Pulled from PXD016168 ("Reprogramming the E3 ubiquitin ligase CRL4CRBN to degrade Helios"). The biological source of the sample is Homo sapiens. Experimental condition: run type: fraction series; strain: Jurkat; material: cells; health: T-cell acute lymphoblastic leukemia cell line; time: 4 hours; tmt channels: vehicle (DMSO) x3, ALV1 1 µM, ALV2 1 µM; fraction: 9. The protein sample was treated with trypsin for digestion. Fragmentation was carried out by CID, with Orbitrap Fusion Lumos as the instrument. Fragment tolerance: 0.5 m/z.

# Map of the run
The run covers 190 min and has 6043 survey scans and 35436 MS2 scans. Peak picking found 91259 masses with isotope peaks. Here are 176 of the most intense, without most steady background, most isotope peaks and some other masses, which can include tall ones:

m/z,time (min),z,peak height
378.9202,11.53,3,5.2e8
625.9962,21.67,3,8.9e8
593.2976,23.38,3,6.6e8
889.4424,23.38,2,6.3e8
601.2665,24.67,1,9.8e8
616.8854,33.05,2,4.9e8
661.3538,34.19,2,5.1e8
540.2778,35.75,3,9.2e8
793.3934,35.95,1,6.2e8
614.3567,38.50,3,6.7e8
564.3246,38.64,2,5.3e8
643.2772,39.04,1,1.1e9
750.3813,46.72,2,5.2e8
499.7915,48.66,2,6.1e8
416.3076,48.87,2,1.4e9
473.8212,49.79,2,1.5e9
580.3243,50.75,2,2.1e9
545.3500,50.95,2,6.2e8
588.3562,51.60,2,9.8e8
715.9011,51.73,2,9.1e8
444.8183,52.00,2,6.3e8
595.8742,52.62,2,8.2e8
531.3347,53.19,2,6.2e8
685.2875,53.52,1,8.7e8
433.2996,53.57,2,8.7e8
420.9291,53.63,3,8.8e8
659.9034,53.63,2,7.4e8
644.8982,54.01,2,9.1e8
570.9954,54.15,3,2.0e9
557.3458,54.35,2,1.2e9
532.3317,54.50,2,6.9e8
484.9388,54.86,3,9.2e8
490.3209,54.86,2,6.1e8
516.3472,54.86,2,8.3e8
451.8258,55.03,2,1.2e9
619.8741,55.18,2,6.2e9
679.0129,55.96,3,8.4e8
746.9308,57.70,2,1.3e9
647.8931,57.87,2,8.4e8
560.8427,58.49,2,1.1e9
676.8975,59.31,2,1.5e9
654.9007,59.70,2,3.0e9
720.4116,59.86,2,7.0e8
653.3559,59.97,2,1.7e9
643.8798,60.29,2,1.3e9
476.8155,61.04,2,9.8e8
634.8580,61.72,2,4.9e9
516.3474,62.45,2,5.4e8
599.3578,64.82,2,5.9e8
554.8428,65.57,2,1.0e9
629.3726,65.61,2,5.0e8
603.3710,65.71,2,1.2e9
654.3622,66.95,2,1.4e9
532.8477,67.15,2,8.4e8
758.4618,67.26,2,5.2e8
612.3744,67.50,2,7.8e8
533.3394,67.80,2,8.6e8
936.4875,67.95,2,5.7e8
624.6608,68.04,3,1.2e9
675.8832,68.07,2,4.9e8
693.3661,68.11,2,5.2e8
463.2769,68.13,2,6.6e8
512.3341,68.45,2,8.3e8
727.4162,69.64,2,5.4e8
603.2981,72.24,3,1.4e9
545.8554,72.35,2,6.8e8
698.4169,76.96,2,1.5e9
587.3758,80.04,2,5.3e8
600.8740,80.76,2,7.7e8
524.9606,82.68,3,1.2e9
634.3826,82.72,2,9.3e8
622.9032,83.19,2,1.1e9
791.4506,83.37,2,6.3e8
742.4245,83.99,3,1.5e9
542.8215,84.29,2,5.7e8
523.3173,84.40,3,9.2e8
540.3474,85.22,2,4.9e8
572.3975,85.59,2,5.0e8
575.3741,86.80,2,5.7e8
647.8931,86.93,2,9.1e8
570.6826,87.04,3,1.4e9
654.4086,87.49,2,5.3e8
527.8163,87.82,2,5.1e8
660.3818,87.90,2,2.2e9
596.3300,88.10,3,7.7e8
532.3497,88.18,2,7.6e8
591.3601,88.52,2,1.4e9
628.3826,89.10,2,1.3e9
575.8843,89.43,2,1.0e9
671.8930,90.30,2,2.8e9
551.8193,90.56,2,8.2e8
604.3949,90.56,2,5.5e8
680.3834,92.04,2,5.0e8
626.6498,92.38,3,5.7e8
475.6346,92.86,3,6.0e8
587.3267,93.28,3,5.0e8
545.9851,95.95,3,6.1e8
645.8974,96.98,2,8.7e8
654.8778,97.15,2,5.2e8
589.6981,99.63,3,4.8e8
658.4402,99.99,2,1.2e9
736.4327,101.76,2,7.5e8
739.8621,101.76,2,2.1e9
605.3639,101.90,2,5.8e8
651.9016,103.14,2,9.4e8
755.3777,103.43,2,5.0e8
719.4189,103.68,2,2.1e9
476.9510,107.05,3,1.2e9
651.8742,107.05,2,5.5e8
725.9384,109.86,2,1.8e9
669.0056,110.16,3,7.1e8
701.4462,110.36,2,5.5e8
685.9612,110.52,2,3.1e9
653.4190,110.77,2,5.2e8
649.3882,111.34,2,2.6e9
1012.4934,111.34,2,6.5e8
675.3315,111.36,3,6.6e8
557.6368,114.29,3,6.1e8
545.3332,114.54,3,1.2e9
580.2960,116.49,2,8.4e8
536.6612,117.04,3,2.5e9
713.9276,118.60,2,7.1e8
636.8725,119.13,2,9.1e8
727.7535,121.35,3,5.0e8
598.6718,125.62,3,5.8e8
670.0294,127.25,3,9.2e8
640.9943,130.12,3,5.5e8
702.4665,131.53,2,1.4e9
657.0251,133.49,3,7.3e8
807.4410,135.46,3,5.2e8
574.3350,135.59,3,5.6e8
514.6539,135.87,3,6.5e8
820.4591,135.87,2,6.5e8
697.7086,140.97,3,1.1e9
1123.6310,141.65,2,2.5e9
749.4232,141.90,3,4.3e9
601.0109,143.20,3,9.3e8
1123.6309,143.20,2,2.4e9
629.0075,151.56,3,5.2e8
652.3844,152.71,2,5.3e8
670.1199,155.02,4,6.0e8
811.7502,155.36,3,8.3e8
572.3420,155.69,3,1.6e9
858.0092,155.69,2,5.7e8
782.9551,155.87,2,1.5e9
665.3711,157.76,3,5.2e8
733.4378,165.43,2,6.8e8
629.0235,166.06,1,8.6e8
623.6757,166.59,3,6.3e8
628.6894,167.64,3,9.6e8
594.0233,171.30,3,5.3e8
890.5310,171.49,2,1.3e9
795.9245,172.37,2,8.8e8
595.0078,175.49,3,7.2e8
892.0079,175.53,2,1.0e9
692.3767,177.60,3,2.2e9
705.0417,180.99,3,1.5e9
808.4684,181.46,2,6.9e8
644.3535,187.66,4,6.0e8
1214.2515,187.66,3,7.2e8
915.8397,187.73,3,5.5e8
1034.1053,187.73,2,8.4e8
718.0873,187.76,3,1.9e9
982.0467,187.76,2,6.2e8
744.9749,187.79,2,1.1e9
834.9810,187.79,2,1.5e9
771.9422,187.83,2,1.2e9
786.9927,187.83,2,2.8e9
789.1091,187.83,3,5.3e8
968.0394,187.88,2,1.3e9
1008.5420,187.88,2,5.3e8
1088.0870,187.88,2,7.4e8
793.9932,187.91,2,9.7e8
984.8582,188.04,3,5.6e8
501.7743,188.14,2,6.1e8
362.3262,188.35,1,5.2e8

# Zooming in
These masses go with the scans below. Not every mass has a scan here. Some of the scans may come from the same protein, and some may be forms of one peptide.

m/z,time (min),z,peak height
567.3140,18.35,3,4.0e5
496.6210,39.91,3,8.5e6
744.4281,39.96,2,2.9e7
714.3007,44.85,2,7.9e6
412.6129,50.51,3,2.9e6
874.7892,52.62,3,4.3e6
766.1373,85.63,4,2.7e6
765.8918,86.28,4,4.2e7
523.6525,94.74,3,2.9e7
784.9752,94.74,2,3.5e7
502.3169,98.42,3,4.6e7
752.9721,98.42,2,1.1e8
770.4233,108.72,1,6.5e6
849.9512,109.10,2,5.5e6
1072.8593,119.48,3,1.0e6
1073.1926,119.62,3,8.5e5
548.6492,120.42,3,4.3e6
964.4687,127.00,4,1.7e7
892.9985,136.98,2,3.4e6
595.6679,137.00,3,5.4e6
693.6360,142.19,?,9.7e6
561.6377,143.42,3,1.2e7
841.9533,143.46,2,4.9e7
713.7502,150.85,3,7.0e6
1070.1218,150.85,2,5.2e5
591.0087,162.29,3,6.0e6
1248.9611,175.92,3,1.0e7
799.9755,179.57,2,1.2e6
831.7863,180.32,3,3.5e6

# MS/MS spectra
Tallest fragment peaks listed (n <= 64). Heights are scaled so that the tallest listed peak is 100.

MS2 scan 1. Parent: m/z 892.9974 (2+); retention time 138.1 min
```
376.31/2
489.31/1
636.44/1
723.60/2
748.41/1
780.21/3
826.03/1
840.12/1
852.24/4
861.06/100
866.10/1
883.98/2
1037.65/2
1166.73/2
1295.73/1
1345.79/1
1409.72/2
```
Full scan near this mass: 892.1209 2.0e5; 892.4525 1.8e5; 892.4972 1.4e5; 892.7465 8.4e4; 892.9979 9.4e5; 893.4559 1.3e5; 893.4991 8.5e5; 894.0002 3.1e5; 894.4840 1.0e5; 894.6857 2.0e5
What each peak is:
376.31	y(1)
636.44	y(3)
748.41	b(4)
1409.72	b(10)
Likeliest peptide: (+229.16)-M(+15.99)LEESNLSFLK(+229.16)
P(correct): 0.90

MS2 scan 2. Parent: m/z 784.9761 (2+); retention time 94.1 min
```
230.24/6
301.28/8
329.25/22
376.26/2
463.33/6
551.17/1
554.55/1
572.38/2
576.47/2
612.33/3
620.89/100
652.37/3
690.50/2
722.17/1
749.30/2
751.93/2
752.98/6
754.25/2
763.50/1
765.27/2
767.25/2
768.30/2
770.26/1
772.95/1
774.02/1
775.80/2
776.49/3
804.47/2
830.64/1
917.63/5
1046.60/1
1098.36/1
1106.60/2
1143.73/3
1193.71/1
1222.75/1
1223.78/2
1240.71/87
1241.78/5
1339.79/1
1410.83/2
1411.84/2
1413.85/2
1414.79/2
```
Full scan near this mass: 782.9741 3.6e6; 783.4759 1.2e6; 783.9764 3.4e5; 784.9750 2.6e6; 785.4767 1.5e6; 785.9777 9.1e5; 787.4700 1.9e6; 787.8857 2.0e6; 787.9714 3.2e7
What each peak is:
301.28	a(1)
329.25	b(1)
376.26	y(1)
463.33	y(2)
576.47	y(3)
620.89	y(9)(2+)
652.37	b(4)
690.50	y(4)
804.47	y(5)
917.63	y(6)
1106.60	b(8)
1143.73	y(8)
1193.71	b(9)
1222.75	y(9)-H2O
1223.78	y(9)-NH3
1240.71	y(9)
1241.78	y(9) iso1
Likeliest peptide: (+229.16)-VPPELNNISK(+229.16)
P(correct): 0.99

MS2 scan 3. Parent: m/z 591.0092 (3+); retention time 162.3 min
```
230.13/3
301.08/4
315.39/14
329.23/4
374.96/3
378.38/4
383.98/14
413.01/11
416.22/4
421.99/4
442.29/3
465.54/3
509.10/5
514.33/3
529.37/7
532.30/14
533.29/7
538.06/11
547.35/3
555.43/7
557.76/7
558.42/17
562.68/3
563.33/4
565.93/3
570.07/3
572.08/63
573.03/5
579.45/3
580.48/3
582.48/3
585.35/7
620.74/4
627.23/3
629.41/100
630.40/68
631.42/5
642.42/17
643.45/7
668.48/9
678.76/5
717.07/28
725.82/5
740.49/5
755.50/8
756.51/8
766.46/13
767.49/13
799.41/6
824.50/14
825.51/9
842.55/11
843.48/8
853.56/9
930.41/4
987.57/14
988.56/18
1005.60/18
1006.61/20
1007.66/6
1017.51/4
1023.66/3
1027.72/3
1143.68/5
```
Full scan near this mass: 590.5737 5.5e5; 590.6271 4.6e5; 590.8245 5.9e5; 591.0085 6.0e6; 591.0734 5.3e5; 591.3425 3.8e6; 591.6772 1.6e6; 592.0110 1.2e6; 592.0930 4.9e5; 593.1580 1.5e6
What each peak is:
315.39	y(5)(2+)
383.98	y(6)(2+)
413.01	b(6)-H2O(2+)
416.22	b(2)
514.33	y(4)-H2O
529.37	b(3)
532.30	y(4)
572.08	b(8)(2+)
629.41	y(5)
642.42	b(4)
643.45	b(4) iso1
755.50	b(5)
766.46	y(6)
824.50	b(6)-H2O
825.51	b(6)-H2O iso1
842.55	b(6)
987.57	b(7)-H2O
1005.60	b(7)
Likeliest peptide: (+229.16)-ADLILSYHPPIFR
P(correct): 0.99

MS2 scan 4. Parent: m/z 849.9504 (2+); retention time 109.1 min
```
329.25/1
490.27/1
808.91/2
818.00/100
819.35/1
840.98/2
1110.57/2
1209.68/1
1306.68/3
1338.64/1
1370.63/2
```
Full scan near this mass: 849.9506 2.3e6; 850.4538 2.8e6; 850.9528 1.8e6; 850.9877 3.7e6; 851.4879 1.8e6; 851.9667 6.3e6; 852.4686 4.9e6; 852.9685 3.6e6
What each peak is:
329.25	b(1)
490.27	y(4)
1110.57	y(9)
1209.68	b(8)
1338.64	b(9)
1370.63	y(11)
Likeliest peptide: (+229.16)-VM(+15.99)LYQISEEVSR
P(correct): 0.90

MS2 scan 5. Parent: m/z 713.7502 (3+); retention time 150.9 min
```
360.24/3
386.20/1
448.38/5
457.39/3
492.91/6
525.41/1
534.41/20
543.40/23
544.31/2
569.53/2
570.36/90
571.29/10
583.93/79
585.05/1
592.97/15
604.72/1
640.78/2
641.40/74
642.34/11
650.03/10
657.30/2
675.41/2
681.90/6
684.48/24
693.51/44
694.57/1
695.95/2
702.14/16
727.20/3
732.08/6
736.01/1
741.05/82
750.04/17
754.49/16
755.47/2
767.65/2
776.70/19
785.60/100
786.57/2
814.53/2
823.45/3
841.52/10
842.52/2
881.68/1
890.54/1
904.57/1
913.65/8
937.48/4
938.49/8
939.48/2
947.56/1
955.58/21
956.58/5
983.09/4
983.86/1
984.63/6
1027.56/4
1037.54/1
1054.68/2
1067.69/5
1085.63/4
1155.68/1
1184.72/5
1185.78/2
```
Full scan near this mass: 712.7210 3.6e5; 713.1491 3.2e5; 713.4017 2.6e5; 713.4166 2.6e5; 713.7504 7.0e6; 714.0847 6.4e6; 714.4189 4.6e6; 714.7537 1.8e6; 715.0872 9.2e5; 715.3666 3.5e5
What each peak is:
360.24	y(3)
534.41	b(9)-H2O(2+)
543.40	b(3)
544.31	b(3) iso1
569.53	y(11)-H2O(2+)
570.36	y(5)
571.29	y(5) iso1
583.93	b(10)-H2O(2+)
592.97	b(10)(2+)
641.40	y(6)
642.34	y(6) iso1
650.03	b(11)(2+)
684.48	b(12)-H2O(2+)
693.51	b(12)(2+)
741.05	b(13)-H2O(2+)
750.04	b(13)(2+)
754.49	y(7)
755.47	y(7) iso1
776.70	b(14)-H2O(2+)
785.60	b(14)(2+)
823.45	y(8)-H2O
841.52	y(8)
842.52	y(8) iso1
913.65	b(7)
955.58	y(9)
983.09	b(18)(2+)
984.63	b(8)
1054.68	y(10)
1067.69	b(9)-H2O
1085.63	b(9)
1155.68	y(11)
1184.72	b(10)
1185.78	b(10) iso1
Likeliest peptide: (+229.16)-LTVPSSVATVNSIAPINAR
P(correct): 0.99

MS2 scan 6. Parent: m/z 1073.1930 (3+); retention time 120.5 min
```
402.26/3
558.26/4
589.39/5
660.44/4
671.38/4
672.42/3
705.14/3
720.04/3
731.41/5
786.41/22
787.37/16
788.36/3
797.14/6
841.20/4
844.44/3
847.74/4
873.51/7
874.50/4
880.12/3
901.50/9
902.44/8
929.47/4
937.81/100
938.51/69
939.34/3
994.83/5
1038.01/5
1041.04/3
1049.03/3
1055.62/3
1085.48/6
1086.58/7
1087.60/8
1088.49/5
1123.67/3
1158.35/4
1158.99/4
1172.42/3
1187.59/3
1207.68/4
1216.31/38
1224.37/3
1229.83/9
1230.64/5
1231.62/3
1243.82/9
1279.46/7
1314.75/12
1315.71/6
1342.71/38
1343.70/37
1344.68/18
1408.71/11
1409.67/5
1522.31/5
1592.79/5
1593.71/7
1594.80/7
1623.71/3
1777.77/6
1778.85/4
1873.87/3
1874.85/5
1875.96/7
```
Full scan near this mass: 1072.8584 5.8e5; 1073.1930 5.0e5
What each peak is:
402.26	b(2)
558.26	b(4)
589.39	y(7)
660.44	y(8)
671.38	b(5)
731.41	y(9)
786.41	b(6)
797.14	y(17)(2+)
844.44	y(10)
873.51	b(7)
874.50	b(7) iso1
901.50	y(11)
937.81	y(20)(2+)
938.51	y(30)(3+)
1085.48	b(9)
1087.60	y(12)
1088.49	y(12) iso1
1123.67	y(24)(2+)
1158.35	b(21)(2+)
1342.71	b(12) or b(26)(2+)
1408.71	y(15)
1409.67	y(15) iso1
1592.79	y(17)
1623.71	b(15)
1873.87	y(20)
Likeliest peptide: (+229.16)-GDGVLDSPDSGLPPSPSPSHWGLAAGGGGGER at M+2
P(correct): 0.99

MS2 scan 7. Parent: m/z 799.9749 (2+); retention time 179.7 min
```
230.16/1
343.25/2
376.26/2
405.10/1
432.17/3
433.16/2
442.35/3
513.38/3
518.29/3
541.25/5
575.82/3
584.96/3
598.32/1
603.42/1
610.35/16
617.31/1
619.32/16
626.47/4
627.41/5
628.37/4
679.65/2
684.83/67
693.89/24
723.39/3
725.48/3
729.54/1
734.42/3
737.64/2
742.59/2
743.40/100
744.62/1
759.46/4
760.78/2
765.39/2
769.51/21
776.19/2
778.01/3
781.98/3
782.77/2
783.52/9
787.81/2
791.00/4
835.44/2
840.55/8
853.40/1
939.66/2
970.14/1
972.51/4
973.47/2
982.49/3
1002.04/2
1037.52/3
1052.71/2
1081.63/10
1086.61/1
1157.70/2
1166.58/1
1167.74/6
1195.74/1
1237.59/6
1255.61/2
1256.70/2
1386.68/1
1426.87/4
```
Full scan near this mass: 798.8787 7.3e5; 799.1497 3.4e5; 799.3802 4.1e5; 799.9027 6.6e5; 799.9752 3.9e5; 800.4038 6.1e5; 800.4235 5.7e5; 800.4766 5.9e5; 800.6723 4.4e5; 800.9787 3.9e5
What each peak is: none
Likeliest peptide: unidentified

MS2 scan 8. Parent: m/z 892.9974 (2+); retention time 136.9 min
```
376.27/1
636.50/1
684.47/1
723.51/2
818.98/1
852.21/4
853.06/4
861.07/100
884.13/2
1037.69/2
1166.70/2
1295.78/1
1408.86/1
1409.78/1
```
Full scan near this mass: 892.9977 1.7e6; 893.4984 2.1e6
The same precursor as scan 1. Recurring here: that scan's b(10), y(1) and y(3).
What each peak is:
376.27	y(1)
636.50	y(3)
723.51	y(4)
1037.69	y(7)
1166.70	y(8)
1295.78	y(9)
1408.86	y(10)
1409.78	b(10)
Likeliest peptide: (+229.16)-M(+15.99)LEESNLSFLK(+229.16)
P(correct): 0.90

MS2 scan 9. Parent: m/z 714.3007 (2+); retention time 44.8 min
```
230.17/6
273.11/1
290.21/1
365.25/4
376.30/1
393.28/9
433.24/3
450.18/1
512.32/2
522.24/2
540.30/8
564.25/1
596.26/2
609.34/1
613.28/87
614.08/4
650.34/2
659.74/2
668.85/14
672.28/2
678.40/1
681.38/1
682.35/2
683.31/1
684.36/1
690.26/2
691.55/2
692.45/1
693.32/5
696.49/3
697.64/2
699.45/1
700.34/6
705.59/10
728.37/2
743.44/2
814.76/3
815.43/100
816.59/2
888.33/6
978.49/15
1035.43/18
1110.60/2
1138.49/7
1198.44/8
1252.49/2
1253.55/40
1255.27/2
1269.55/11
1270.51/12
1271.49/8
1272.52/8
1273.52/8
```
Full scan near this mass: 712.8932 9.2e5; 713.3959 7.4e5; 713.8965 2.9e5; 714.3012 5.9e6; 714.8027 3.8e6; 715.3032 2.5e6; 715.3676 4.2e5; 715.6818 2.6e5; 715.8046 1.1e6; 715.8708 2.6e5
What each peak is:
290.21	y(2)
365.25	a(1)
393.28	b(1)
433.24	y(3)-NH3
450.18	y(3)
540.30	b(2)
596.26	y(4)-NH3
613.28	y(4)
682.35	b(3)-H2O
683.31	b(3)-H2O iso1
700.34	b(3)
705.59	parent-H2O(2+)
728.37	y(5)
815.43	b(4)
816.59	b(4) iso1
888.33	y(6)
978.49	b(5)
1035.43	y(7)
1138.49	b(6)
1253.55	b(7)
Likeliest peptide: (+229.16)-YFC(+57.02)DYC(+57.02)DR
P(correct): 0.99

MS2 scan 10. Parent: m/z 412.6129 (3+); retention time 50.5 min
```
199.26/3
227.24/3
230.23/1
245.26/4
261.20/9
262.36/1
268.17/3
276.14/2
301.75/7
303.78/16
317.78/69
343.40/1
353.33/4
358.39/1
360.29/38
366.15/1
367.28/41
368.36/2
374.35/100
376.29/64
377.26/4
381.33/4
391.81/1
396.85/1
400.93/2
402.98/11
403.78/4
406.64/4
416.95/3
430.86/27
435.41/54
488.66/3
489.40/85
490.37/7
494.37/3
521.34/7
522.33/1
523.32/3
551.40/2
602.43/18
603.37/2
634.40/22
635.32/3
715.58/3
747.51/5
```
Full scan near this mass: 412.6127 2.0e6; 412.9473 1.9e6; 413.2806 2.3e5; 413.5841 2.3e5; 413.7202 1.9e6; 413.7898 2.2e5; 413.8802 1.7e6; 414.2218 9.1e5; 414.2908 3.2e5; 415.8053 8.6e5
What each peak is:
245.26	y(2)(2+)
261.20	b(3)(2+)
301.75	y(3)(2+)
317.78	b(4)(2+)
367.28	b(1)
368.36	b(1) iso1
374.35	b(5)(2+)
376.29	y(1)
377.26	y(1) iso1
430.86	b(6)(2+)
435.41	y(6)(2+)
489.40	y(2)
490.37	y(2) iso1
521.34	b(3)
522.33	b(3) iso1
602.43	y(3)
603.37	y(3) iso1
634.40	b(4)
635.32	b(4) iso1
715.58	y(4)
747.51	b(5)
Likeliest peptide: (+229.16)-HPGLILK(+229.16)
P(correct): 0.99

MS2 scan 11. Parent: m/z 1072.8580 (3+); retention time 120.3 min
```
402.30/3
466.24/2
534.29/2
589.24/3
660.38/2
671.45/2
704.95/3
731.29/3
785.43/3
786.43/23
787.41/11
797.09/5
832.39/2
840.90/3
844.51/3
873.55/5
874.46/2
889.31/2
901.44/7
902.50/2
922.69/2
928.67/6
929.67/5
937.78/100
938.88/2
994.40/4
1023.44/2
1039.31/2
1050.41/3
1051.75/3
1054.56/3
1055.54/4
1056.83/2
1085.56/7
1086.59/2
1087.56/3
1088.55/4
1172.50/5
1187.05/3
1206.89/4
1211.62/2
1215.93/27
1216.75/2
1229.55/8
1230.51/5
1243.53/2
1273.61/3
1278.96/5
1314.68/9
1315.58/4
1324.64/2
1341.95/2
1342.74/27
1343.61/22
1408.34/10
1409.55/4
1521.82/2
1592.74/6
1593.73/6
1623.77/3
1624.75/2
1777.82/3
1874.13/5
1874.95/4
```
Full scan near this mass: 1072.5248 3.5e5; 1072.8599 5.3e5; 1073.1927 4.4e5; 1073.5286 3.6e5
What each peak is:
402.30	b(2)
589.24	y(7)
660.38	y(8)
671.45	b(5)
731.29	y(9)
786.43	b(6)
787.41	b(6) iso1
797.09	y(17)(2+)
844.51	y(10)
873.55	b(7)
874.46	b(7) iso1
901.44	y(11)
902.50	y(11) iso1
937.78	y(20)(2+)
1085.56	b(9)
1086.59	b(9) iso1
1087.56	y(12)
1172.50	b(10)
1211.62	b(11)-H2O
1215.93	y(26)(2+)
1229.55	b(11)
1230.51	b(11) iso1
1324.64	b(12)-H2O
1342.74	b(12) or b(26)(2+)
1592.74	y(17)
1593.73	y(17) iso1
1623.77	b(15)
1624.75	b(15) iso1
Likeliest peptide: (+229.16)-GDGVLDSPDSGLPPSPSPSHWGLAAGGGGGER at M+1
P(correct): 0.99

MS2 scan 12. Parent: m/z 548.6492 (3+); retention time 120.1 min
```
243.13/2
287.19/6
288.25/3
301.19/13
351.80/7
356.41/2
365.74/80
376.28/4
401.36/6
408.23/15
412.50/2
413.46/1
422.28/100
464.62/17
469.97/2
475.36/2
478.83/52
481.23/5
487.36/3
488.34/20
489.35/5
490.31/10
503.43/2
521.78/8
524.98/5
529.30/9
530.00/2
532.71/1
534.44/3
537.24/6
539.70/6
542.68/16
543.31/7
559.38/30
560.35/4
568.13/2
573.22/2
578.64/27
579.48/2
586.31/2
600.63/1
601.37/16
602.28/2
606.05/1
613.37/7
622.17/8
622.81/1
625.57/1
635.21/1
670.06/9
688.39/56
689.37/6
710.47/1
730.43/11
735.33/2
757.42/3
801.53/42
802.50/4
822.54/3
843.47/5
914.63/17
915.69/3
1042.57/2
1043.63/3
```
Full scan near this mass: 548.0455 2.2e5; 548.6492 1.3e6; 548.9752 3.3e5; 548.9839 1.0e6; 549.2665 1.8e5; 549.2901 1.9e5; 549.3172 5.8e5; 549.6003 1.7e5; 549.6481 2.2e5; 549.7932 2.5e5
What each peak is:
301.19	b(1) or b(3)(2+)
365.74	b(4)(2+)
422.28	b(5)(2+)
478.83	b(6)(2+)
488.34	y(4)
489.35	y(4) iso1
534.44	b(7)-H2O(2+)
542.68	parent-H2O(3+)
543.31	b(7)(2+)
559.38	y(5)
560.35	y(5) iso1
578.64	b(8)(2+)
601.37	b(3)
602.28	b(3) iso1
613.37	b(9)-H2O(2+)
670.06	b(10)-H2O(2+)
688.39	y(6)
689.37	y(6) iso1
730.43	b(4)
801.53	y(7)
802.50	y(7) iso1
843.47	b(5)
914.63	y(8)
915.69	y(8) iso1
1043.63	y(9)
Likeliest peptide: (+229.16)-AYHELLEASLLR
P(correct): 0.99

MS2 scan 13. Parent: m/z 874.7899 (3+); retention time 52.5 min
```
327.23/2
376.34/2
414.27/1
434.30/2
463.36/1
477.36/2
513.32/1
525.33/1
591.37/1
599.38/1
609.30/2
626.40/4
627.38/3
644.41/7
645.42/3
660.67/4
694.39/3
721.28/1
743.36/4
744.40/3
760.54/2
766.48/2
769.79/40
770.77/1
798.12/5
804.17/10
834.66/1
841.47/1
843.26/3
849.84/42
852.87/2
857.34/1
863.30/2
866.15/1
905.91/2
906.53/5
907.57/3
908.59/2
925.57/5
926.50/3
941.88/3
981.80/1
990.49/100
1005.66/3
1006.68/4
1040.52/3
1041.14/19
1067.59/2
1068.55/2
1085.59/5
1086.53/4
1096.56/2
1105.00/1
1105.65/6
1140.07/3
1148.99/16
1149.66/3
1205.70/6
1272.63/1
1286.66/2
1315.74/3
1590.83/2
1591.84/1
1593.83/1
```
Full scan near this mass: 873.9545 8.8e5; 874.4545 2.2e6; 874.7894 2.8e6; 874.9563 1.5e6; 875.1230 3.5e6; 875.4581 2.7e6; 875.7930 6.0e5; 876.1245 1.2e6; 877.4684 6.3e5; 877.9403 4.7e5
What each peak is:
327.23	b(3)
626.40	b(6)-H2O
644.41	b(6)
645.42	b(6) iso1
660.67	y(15)(3+)
694.39	y(16)(3+)
769.79	y(11)(2+)
804.17	y(19)(3+)
849.84	y(12)(2+)
925.57	b(9)
926.50	b(9) iso1
941.88	y(14)(2+)
990.49	y(15)(2+)
1040.52	y(16)(2+)
1067.59	b(10)-H2O
1068.55	b(10)-NH3
1085.59	b(10)
1086.53	b(10) iso1
1148.99	y(18)(2+)
Likeliest peptide: NVLSETPAIC(+57.02)PPQNTENQRPK(+229.16)
P(correct): 0.99

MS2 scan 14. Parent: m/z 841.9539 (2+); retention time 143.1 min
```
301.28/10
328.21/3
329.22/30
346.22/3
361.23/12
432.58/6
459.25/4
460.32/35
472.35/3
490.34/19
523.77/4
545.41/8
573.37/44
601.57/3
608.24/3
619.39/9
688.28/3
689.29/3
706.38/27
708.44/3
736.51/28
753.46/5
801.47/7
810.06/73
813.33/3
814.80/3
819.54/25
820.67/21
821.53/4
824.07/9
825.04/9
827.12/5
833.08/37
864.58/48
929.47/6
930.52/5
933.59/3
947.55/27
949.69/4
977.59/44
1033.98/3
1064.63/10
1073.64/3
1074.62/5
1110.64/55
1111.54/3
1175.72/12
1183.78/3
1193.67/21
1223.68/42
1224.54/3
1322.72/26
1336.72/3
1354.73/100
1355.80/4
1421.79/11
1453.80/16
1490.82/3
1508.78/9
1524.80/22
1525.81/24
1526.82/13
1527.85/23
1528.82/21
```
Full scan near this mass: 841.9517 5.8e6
Relative to scan 4, this peptide measures about 15.99 Da lighter. Shared peaks include scan 4's b(1), y(4) and y(9). Shifted by that mass: that scan's b(8) to 1193.67, b(9) to 1322.72, y(11) to 1354.73.
What each peak is:
301.28	a(1)
329.22	b(1)
361.23	y(3)
460.32	b(2)
472.35	y(4)-H2O
490.34	y(4)
545.41	a(3)
573.37	b(3)
619.39	y(5)
688.28	y(6)-H2O
706.38	y(6)
708.44	a(4)
736.51	b(4)
801.47	y(7)-H2O
819.54	y(7)
833.08	parent-H2O(2+)
864.58	b(5)
929.47	y(8)-H2O
947.55	y(8)
949.69	a(6)
977.59	b(6)
1064.63	b(7)
1110.64	y(9)
1111.54	y(9) iso1
1175.72	b(8)-H2O
1193.67	b(8)
1223.68	y(10)
1224.54	y(10) iso1
1322.72	b(9)
1336.72	y(11)-H2O
1354.73	y(11)
1355.80	y(11) iso1
1421.79	b(10)
1490.82	b(11)-H2O
1508.78	b(11)
Likeliest peptide: (+229.16)-VMLYQISEEVSR
P(correct): 0.99

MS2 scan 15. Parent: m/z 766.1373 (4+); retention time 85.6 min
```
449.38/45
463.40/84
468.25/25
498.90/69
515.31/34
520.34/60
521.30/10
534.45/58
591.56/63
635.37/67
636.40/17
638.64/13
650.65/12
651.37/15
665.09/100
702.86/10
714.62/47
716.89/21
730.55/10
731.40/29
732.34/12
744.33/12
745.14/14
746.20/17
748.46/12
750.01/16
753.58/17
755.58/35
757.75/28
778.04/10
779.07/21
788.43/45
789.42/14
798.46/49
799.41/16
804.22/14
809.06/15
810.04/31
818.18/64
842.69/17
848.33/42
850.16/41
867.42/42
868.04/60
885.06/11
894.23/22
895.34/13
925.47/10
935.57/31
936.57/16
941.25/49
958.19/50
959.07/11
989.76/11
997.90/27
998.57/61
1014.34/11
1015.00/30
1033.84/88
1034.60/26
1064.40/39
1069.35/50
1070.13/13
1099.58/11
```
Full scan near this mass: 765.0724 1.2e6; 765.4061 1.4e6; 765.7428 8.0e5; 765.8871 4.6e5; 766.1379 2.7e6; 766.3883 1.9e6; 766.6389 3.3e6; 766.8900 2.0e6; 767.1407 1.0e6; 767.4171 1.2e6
What each peak is:
463.40	y(2)
468.25	y(6)(2+)
498.90	b(8)(2+)
515.31	b(3)
520.34	y(3)
521.30	y(3) iso1
534.45	b(9)(2+)
591.56	b(10)(2+)
635.37	y(4)
636.40	y(4) iso1
665.09	b(11)(2+)
702.86	y(10)(2+)
714.62	b(12)(2+)
731.40	b(5)
732.34	b(5) iso1
753.58	y(11)(2+)
779.07	b(13)(2+)
788.43	b(6)
789.42	b(6) iso1
798.46	y(5)
799.41	y(5) iso1
810.04	b(20)(3+)
818.18	y(12)(2+)
867.42	y(13)(2+) or b(22)(3+)
885.06	b(15)-H2O(2+)
894.23	b(15)(2+)
925.47	b(7)
935.57	y(6)
936.57	y(6) iso1
941.25	y(14)(2+)
958.19	b(16)(2+)
1015.00	b(17)(2+)
1033.84	y(16)(2+)
1034.60	y(7)
1064.40	b(18)(2+)
1069.35	y(17)(2+)
Likeliest peptide: (+229.16)-GIDSEGHAANFVETEQIVHYN(+0.98)GSK(+229.16)
P(correct): 0.98

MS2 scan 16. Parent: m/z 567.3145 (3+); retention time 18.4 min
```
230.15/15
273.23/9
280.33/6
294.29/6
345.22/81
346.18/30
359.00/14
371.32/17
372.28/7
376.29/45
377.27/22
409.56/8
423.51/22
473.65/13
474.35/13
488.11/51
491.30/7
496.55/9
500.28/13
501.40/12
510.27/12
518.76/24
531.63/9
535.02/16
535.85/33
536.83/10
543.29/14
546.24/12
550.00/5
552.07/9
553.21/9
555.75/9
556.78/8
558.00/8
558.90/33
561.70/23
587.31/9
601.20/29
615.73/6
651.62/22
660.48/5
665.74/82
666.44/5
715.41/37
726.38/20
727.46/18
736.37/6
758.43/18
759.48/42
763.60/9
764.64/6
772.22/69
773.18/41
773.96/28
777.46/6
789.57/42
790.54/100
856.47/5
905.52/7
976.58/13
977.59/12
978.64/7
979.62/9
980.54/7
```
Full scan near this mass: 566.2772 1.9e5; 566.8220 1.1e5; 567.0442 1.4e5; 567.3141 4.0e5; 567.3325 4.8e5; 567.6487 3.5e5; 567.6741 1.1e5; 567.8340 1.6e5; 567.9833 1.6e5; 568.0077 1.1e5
What each peak is:
294.29	b(1)(2+)
359.00	b(2)(2+)
371.32	y(3)
423.51	b(3)(2+)
488.11	b(4)(2+)
500.28	y(4)
561.70	parent-H2O(3+)
587.31	b(1)
601.20	b(6)(2+)
665.74	b(7)(2+)
726.38	y(6)
763.60	b(9)(2+)
Likeliest peptide: (+229.16)-K(+229.16)EEEPEEVPR
P(correct): 0.99

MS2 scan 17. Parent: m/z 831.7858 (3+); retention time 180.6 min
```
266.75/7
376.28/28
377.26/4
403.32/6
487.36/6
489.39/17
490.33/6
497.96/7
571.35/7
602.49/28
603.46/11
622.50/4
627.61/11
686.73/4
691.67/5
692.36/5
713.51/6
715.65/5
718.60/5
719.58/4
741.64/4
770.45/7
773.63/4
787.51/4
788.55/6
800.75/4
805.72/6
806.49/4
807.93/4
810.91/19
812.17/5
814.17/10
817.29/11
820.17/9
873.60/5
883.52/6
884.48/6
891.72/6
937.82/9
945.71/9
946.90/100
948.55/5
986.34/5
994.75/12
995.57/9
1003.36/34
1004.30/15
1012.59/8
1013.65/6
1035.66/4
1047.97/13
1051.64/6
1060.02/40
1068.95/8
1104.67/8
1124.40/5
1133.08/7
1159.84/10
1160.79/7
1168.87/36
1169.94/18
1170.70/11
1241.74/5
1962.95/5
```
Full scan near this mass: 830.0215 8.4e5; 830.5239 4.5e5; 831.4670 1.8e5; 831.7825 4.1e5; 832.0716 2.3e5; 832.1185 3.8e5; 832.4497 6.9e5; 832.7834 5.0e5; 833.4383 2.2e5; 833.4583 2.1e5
What each peak is:
376.28	y(1)
377.26	y(1) iso1
489.39	y(2)
490.33	y(2) iso1
571.35	b(3)
602.49	y(3)
603.46	y(3) iso1
715.65	y(4)
741.64	y(10)(2+)
946.90	b(15)(2+)
1003.36	b(16)(2+)
1012.59	b(8)
1013.65	b(8) iso1
1060.02	b(17)(2+)
1104.67	y(7)
1159.84	b(9)
1160.79	b(9) iso1
Likeliest peptide: (+229.16)-LNNPGSTVFTEDC(+57.02)NILLK(+229.16)
P(correct): 0.99

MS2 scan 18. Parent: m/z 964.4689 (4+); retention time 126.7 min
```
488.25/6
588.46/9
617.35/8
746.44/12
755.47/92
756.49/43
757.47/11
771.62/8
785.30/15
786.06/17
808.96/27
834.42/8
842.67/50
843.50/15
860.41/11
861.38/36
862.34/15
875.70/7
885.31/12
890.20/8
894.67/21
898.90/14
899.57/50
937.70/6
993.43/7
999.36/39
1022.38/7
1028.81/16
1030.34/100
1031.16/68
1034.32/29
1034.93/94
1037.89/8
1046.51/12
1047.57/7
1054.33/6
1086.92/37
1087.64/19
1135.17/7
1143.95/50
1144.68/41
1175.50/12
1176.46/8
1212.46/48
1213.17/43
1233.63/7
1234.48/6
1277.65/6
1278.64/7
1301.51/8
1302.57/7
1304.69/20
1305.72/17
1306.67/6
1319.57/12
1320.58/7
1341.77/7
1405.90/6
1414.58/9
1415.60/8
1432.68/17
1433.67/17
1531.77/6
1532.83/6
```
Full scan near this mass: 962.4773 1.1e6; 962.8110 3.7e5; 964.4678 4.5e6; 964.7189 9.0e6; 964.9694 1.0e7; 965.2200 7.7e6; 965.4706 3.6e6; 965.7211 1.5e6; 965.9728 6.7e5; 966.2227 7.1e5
What each peak is:
488.25	b(2)
588.46	b(8)(2+)
617.35	b(3)
746.44	b(4)
755.47	y(7)
756.49	y(7) iso1
785.30	b(12)(2+)
842.67	b(13)(2+)
860.41	b(21)(3+)
861.38	b(5)
862.34	b(5) iso1
875.70	y(15)(2+)
898.90	b(14)(2+)
1030.34	y(18)(2+)
1034.32	b(25)(3+)
1046.51	b(7)
1047.57	b(7) iso1
1086.92	y(19)(2+)
1143.95	y(20)(2+)
1175.50	b(8)
1176.46	b(8) iso1
1212.46	y(21)(2+)
1277.65	y(11)
1301.51	b(10)-H2O
1319.57	b(10)
1320.58	b(10) iso1
1414.58	b(11)-H2O
1415.60	b(11)-H2O iso1
1432.68	b(11)
Likeliest peptide: (+229.16)-EEEEDGQEGSIHNLPLVTSQRPFYDGPMPTPR
P(correct): 0.90

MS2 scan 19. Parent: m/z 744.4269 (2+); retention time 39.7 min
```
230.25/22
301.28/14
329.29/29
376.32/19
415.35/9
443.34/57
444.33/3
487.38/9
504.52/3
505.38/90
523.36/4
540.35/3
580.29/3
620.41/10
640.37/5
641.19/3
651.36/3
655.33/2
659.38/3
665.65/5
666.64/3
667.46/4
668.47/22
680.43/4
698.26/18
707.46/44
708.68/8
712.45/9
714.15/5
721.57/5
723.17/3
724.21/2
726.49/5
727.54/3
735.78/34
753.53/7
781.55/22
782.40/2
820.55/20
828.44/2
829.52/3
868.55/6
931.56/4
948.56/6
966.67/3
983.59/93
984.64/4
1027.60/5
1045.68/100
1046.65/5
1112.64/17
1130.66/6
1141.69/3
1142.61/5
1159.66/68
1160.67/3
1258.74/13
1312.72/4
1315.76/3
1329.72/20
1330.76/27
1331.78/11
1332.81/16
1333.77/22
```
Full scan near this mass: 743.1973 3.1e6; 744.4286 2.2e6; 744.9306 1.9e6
What each peak is:
301.28	a(1)
329.29	b(1)
376.32	y(1)
415.35	a(2)
443.34	b(2)
444.33	b(2) iso1
487.38	y(2)-H2O
505.38	y(2)
540.35	b(3)
580.29	y(8)(2+)
620.41	y(3)
651.36	b(4)-NH3
668.47	b(4)
707.46	y(4)
735.78	parent-H2O(2+)
753.53	a(5)
781.55	b(5)
782.40	b(5) iso1
820.55	y(5)
868.55	b(6)
931.56	y(6)-NH3
948.56	y(6)
966.67	b(7)-NH3
983.59	b(7)
984.64	b(7) iso1
1027.60	y(7)-H2O
1045.68	y(7)
1046.65	y(7) iso1
1112.64	b(8)
1141.69	y(8)-H2O
1142.61	y(8)-NH3
1159.66	y(8)
1160.67	y(8) iso1
Likeliest peptide: (+229.16)-VNPQISDEK(+229.16)
P(correct): 0.99

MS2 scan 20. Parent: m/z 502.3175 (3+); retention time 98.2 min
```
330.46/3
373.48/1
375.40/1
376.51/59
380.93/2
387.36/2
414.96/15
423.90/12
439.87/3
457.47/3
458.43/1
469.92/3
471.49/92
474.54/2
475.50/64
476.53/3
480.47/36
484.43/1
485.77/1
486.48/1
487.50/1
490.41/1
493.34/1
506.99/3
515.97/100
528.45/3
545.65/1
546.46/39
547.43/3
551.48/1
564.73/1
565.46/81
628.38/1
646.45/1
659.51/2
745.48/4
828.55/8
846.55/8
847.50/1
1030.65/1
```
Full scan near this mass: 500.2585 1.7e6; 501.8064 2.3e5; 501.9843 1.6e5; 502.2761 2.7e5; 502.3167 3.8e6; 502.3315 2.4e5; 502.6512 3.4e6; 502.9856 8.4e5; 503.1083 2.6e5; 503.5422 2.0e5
What each peak is:
330.46	y(4)(2+)
376.51	y(1)
380.93	y(5)(2+)
414.96	b(6)-H2O(2+)
423.90	b(6)(2+)
457.47	y(2)-H2O
458.43	y(2)-H2O iso1
471.49	b(7)-H2O(2+)
475.50	y(2)
476.53	y(2) iso1
480.47	b(7)(2+)
506.99	b(8)-H2O(2+)
515.97	b(8)(2+)
528.45	y(3)-H2O
546.46	y(3)
547.43	y(3) iso1
565.46	b(9)(2+)
659.51	y(4)
745.48	b(5)
828.55	b(6)-H2O
846.55	b(6)
847.50	b(6) iso1
1030.65	b(8)
Likeliest peptide: (+229.16)-VSTEVTLAVK(+229.16)
P(correct): 0.99

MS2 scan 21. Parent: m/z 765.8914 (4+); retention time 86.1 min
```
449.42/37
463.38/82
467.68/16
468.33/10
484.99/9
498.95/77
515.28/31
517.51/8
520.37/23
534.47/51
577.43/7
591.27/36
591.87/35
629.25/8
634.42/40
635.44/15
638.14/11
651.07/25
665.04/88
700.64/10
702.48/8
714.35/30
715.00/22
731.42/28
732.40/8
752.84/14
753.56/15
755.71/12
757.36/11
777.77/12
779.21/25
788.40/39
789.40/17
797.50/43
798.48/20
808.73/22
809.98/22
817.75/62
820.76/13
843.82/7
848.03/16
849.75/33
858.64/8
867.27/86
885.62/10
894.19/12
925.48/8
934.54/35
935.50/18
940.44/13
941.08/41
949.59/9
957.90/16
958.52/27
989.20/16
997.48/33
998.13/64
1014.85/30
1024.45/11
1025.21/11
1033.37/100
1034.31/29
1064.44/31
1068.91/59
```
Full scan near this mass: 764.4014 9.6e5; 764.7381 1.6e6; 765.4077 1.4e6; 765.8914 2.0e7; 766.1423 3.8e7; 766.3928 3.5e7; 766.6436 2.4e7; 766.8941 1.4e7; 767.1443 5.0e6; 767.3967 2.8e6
Compared with scan 15, this peptide measures about 0.98 Da lighter. Recurring here: that scan's b(17)(2+), b(18)(2+), y(2), y(3), y(10)(2+), y(12)(2+), y(16)(2+) and y(17)(2+).
What each peak is:
463.38	y(2)
498.95	b(8)(2+)
515.28	b(3)
517.51	y(7)(2+)
520.37	y(3)
534.47	b(9)(2+)
591.27	b(10)(2+)
634.42	y(4)
635.44	y(4) iso1
638.14	y(9)(2+)
665.04	b(11)(2+)
702.48	y(10)(2+)
714.35	b(12)(2+)
731.42	b(5)
732.40	b(5) iso1
779.21	b(13)(2+)
788.40	b(6)
789.40	b(6) iso1
797.50	y(5)
798.48	y(5) iso1
817.75	y(12)(2+)
849.75	y(21)(3+)
867.27	y(13)(2+)
894.19	b(15)(2+)
925.48	b(7)
934.54	y(6)
935.50	y(6) iso1
940.44	y(14)(2+)
957.90	b(16)(2+)
997.48	y(15)(2+)
1014.85	b(17)(2+)
1033.37	y(16)(2+)
1064.44	b(18)(2+)
1068.91	y(17)(2+)
Likeliest peptide: (+229.16)-GIDSEGHAANFVETEQIVHYNGSK(+229.16)
P(correct): 0.99

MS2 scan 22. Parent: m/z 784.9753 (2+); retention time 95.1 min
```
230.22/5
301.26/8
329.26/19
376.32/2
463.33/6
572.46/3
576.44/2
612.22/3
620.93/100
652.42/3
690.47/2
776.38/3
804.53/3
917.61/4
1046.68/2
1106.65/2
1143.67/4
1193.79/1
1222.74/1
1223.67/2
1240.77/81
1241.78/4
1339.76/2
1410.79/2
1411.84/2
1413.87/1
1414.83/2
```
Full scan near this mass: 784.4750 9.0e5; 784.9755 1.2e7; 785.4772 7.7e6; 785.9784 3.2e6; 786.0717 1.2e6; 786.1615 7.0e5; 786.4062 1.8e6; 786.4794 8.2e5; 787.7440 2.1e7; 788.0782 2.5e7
Same precursor as scan 2. The peaks in common include scan 2's y(2), y(3), y(4), y(5), y(6), y(8), y(9) and y(9)(2+).
What each peak is:
301.26	a(1)
329.26	b(1)
376.32	y(1)
463.33	y(2)
572.46	y(8)(2+)
576.44	y(3)
620.93	y(9)(2+)
652.42	b(4)
690.47	y(4)
804.53	y(5)
917.61	y(6)
1046.68	y(7)
1106.65	b(8)
1143.67	y(8)
1193.79	b(9)
1222.74	y(9)-H2O
1240.77	y(9)
1241.78	y(9) iso1
Likeliest peptide: (+229.16)-VPPELNNISK(+229.16)
P(correct): 0.99

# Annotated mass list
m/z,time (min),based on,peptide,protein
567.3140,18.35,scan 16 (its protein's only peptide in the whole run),(+229.16)-K(+229.16)EEEPEEVPR,ZNF688 (rests on one peptide)
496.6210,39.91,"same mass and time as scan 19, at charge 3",(+229.16)-VNPQISDEK(+229.16),DNMT1
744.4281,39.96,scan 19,(+229.16)-VNPQISDEK(+229.16),DNMT1
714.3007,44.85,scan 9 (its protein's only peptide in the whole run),(+229.16)-YFC(+57.02)DYC(+57.02)DR,ZMAT5 (rests on one peptide)
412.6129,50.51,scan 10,(+229.16)-HPGLILK(+229.16),CABIN1
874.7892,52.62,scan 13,NVLSETPAIC(+57.02)PPQNTENQRPK(+229.16),WDHD1
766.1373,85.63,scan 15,(+229.16)-GIDSEGHAANFVETEQIVHYN(+0.98)GSK(+229.16),SACM1L
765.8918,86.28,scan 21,(+229.16)-GIDSEGHAANFVETEQIVHYNGSK(+229.16),SACM1L
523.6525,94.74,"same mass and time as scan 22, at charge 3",(+229.16)-VPPELNNISK(+229.16),RBM26
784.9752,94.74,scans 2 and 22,(+229.16)-VPPELNNISK(+229.16),RBM26
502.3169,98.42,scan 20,(+229.16)-VSTEVTLAVK(+229.16),SACM1L
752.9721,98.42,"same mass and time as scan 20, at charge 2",(+229.16)-VSTEVTLAVK(+229.16),SACM1L
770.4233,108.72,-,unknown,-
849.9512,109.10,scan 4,(+229.16)-VM(+15.99)LYQISEEVSR,CASP8
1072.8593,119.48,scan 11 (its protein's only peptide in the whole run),(+229.16)-GDGVLDSPDSGLPPSPSPSHWGLAAGGGGGER at M+1,RFLNB (rests on one peptide)
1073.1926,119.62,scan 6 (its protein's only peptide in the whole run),(+229.16)-GDGVLDSPDSGLPPSPSPSHWGLAAGGGGGER at M+2,RFLNB (rests on one peptide)
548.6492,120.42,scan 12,(+229.16)-AYHELLEASLLR,CABIN1
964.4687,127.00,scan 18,(+229.16)-EEEEDGQEGSIHNLPLVTSQRPFYDGPMPTPR,WDHD1
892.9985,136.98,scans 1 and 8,(+229.16)-M(+15.99)LEESNLSFLK(+229.16),CASP8
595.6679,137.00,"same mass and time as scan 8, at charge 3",(+229.16)-M(+15.99)LEESNLSFLK(+229.16),CASP8
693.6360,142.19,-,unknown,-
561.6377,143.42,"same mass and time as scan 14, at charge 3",(+229.16)-VMLYQISEEVSR,CASP8
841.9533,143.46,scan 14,(+229.16)-VMLYQISEEVSR,CASP8
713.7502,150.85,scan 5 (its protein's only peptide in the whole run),(+229.16)-LTVPSSVATVNSIAPINAR,EPC1 (rests on one peptide)
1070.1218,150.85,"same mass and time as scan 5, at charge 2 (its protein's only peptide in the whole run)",(+229.16)-LTVPSSVATVNSIAPINAR,EPC1 (rests on one peptide)
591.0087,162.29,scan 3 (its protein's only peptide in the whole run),(+229.16)-ADLILSYHPPIFR,NIF3L1 (rests on one peptide)
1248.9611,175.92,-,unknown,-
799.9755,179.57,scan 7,unknown,-
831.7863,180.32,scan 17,(+229.16)-LNNPGSTVFTEDC(+57.02)NILLK(+229.16),DNMT1

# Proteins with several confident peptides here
- Scans 1, 4, 8 and 14: 2 peptides of Caspase-8 (CASP8, Q14790). These scans cover residues 53-63 and 103-114 of its 479 residues.
- Scans 10 and 12: 2 peptides of Calcineurin-binding protein cabin-1 (CABIN1, Q9Y6J0). These scans cover residues 58-69 and 83-89 of its 2220 residues.
- Scans 13 and 18: 2 peptides of WD repeat and HMG-box DNA-binding protein 1 (WDHD1, O75717). These scans cover residues 398-429 and 999-1019 of its 1129 residues.
- Scans 15, 20 and 21: 2 peptides of Phosphatidylinositol-3-phosphatase SAC1 (SACM1L, Q9NTJ5). These scans cover residues 36-45 and 227-250 of its 587 residues.
- Scans 17 and 19: 2 peptides of DNA (cytosine-5)-methyltransferase 1 (DNMT1, P26358). These scans cover residues 307-315 and 1179-1196 of its 1616 residues.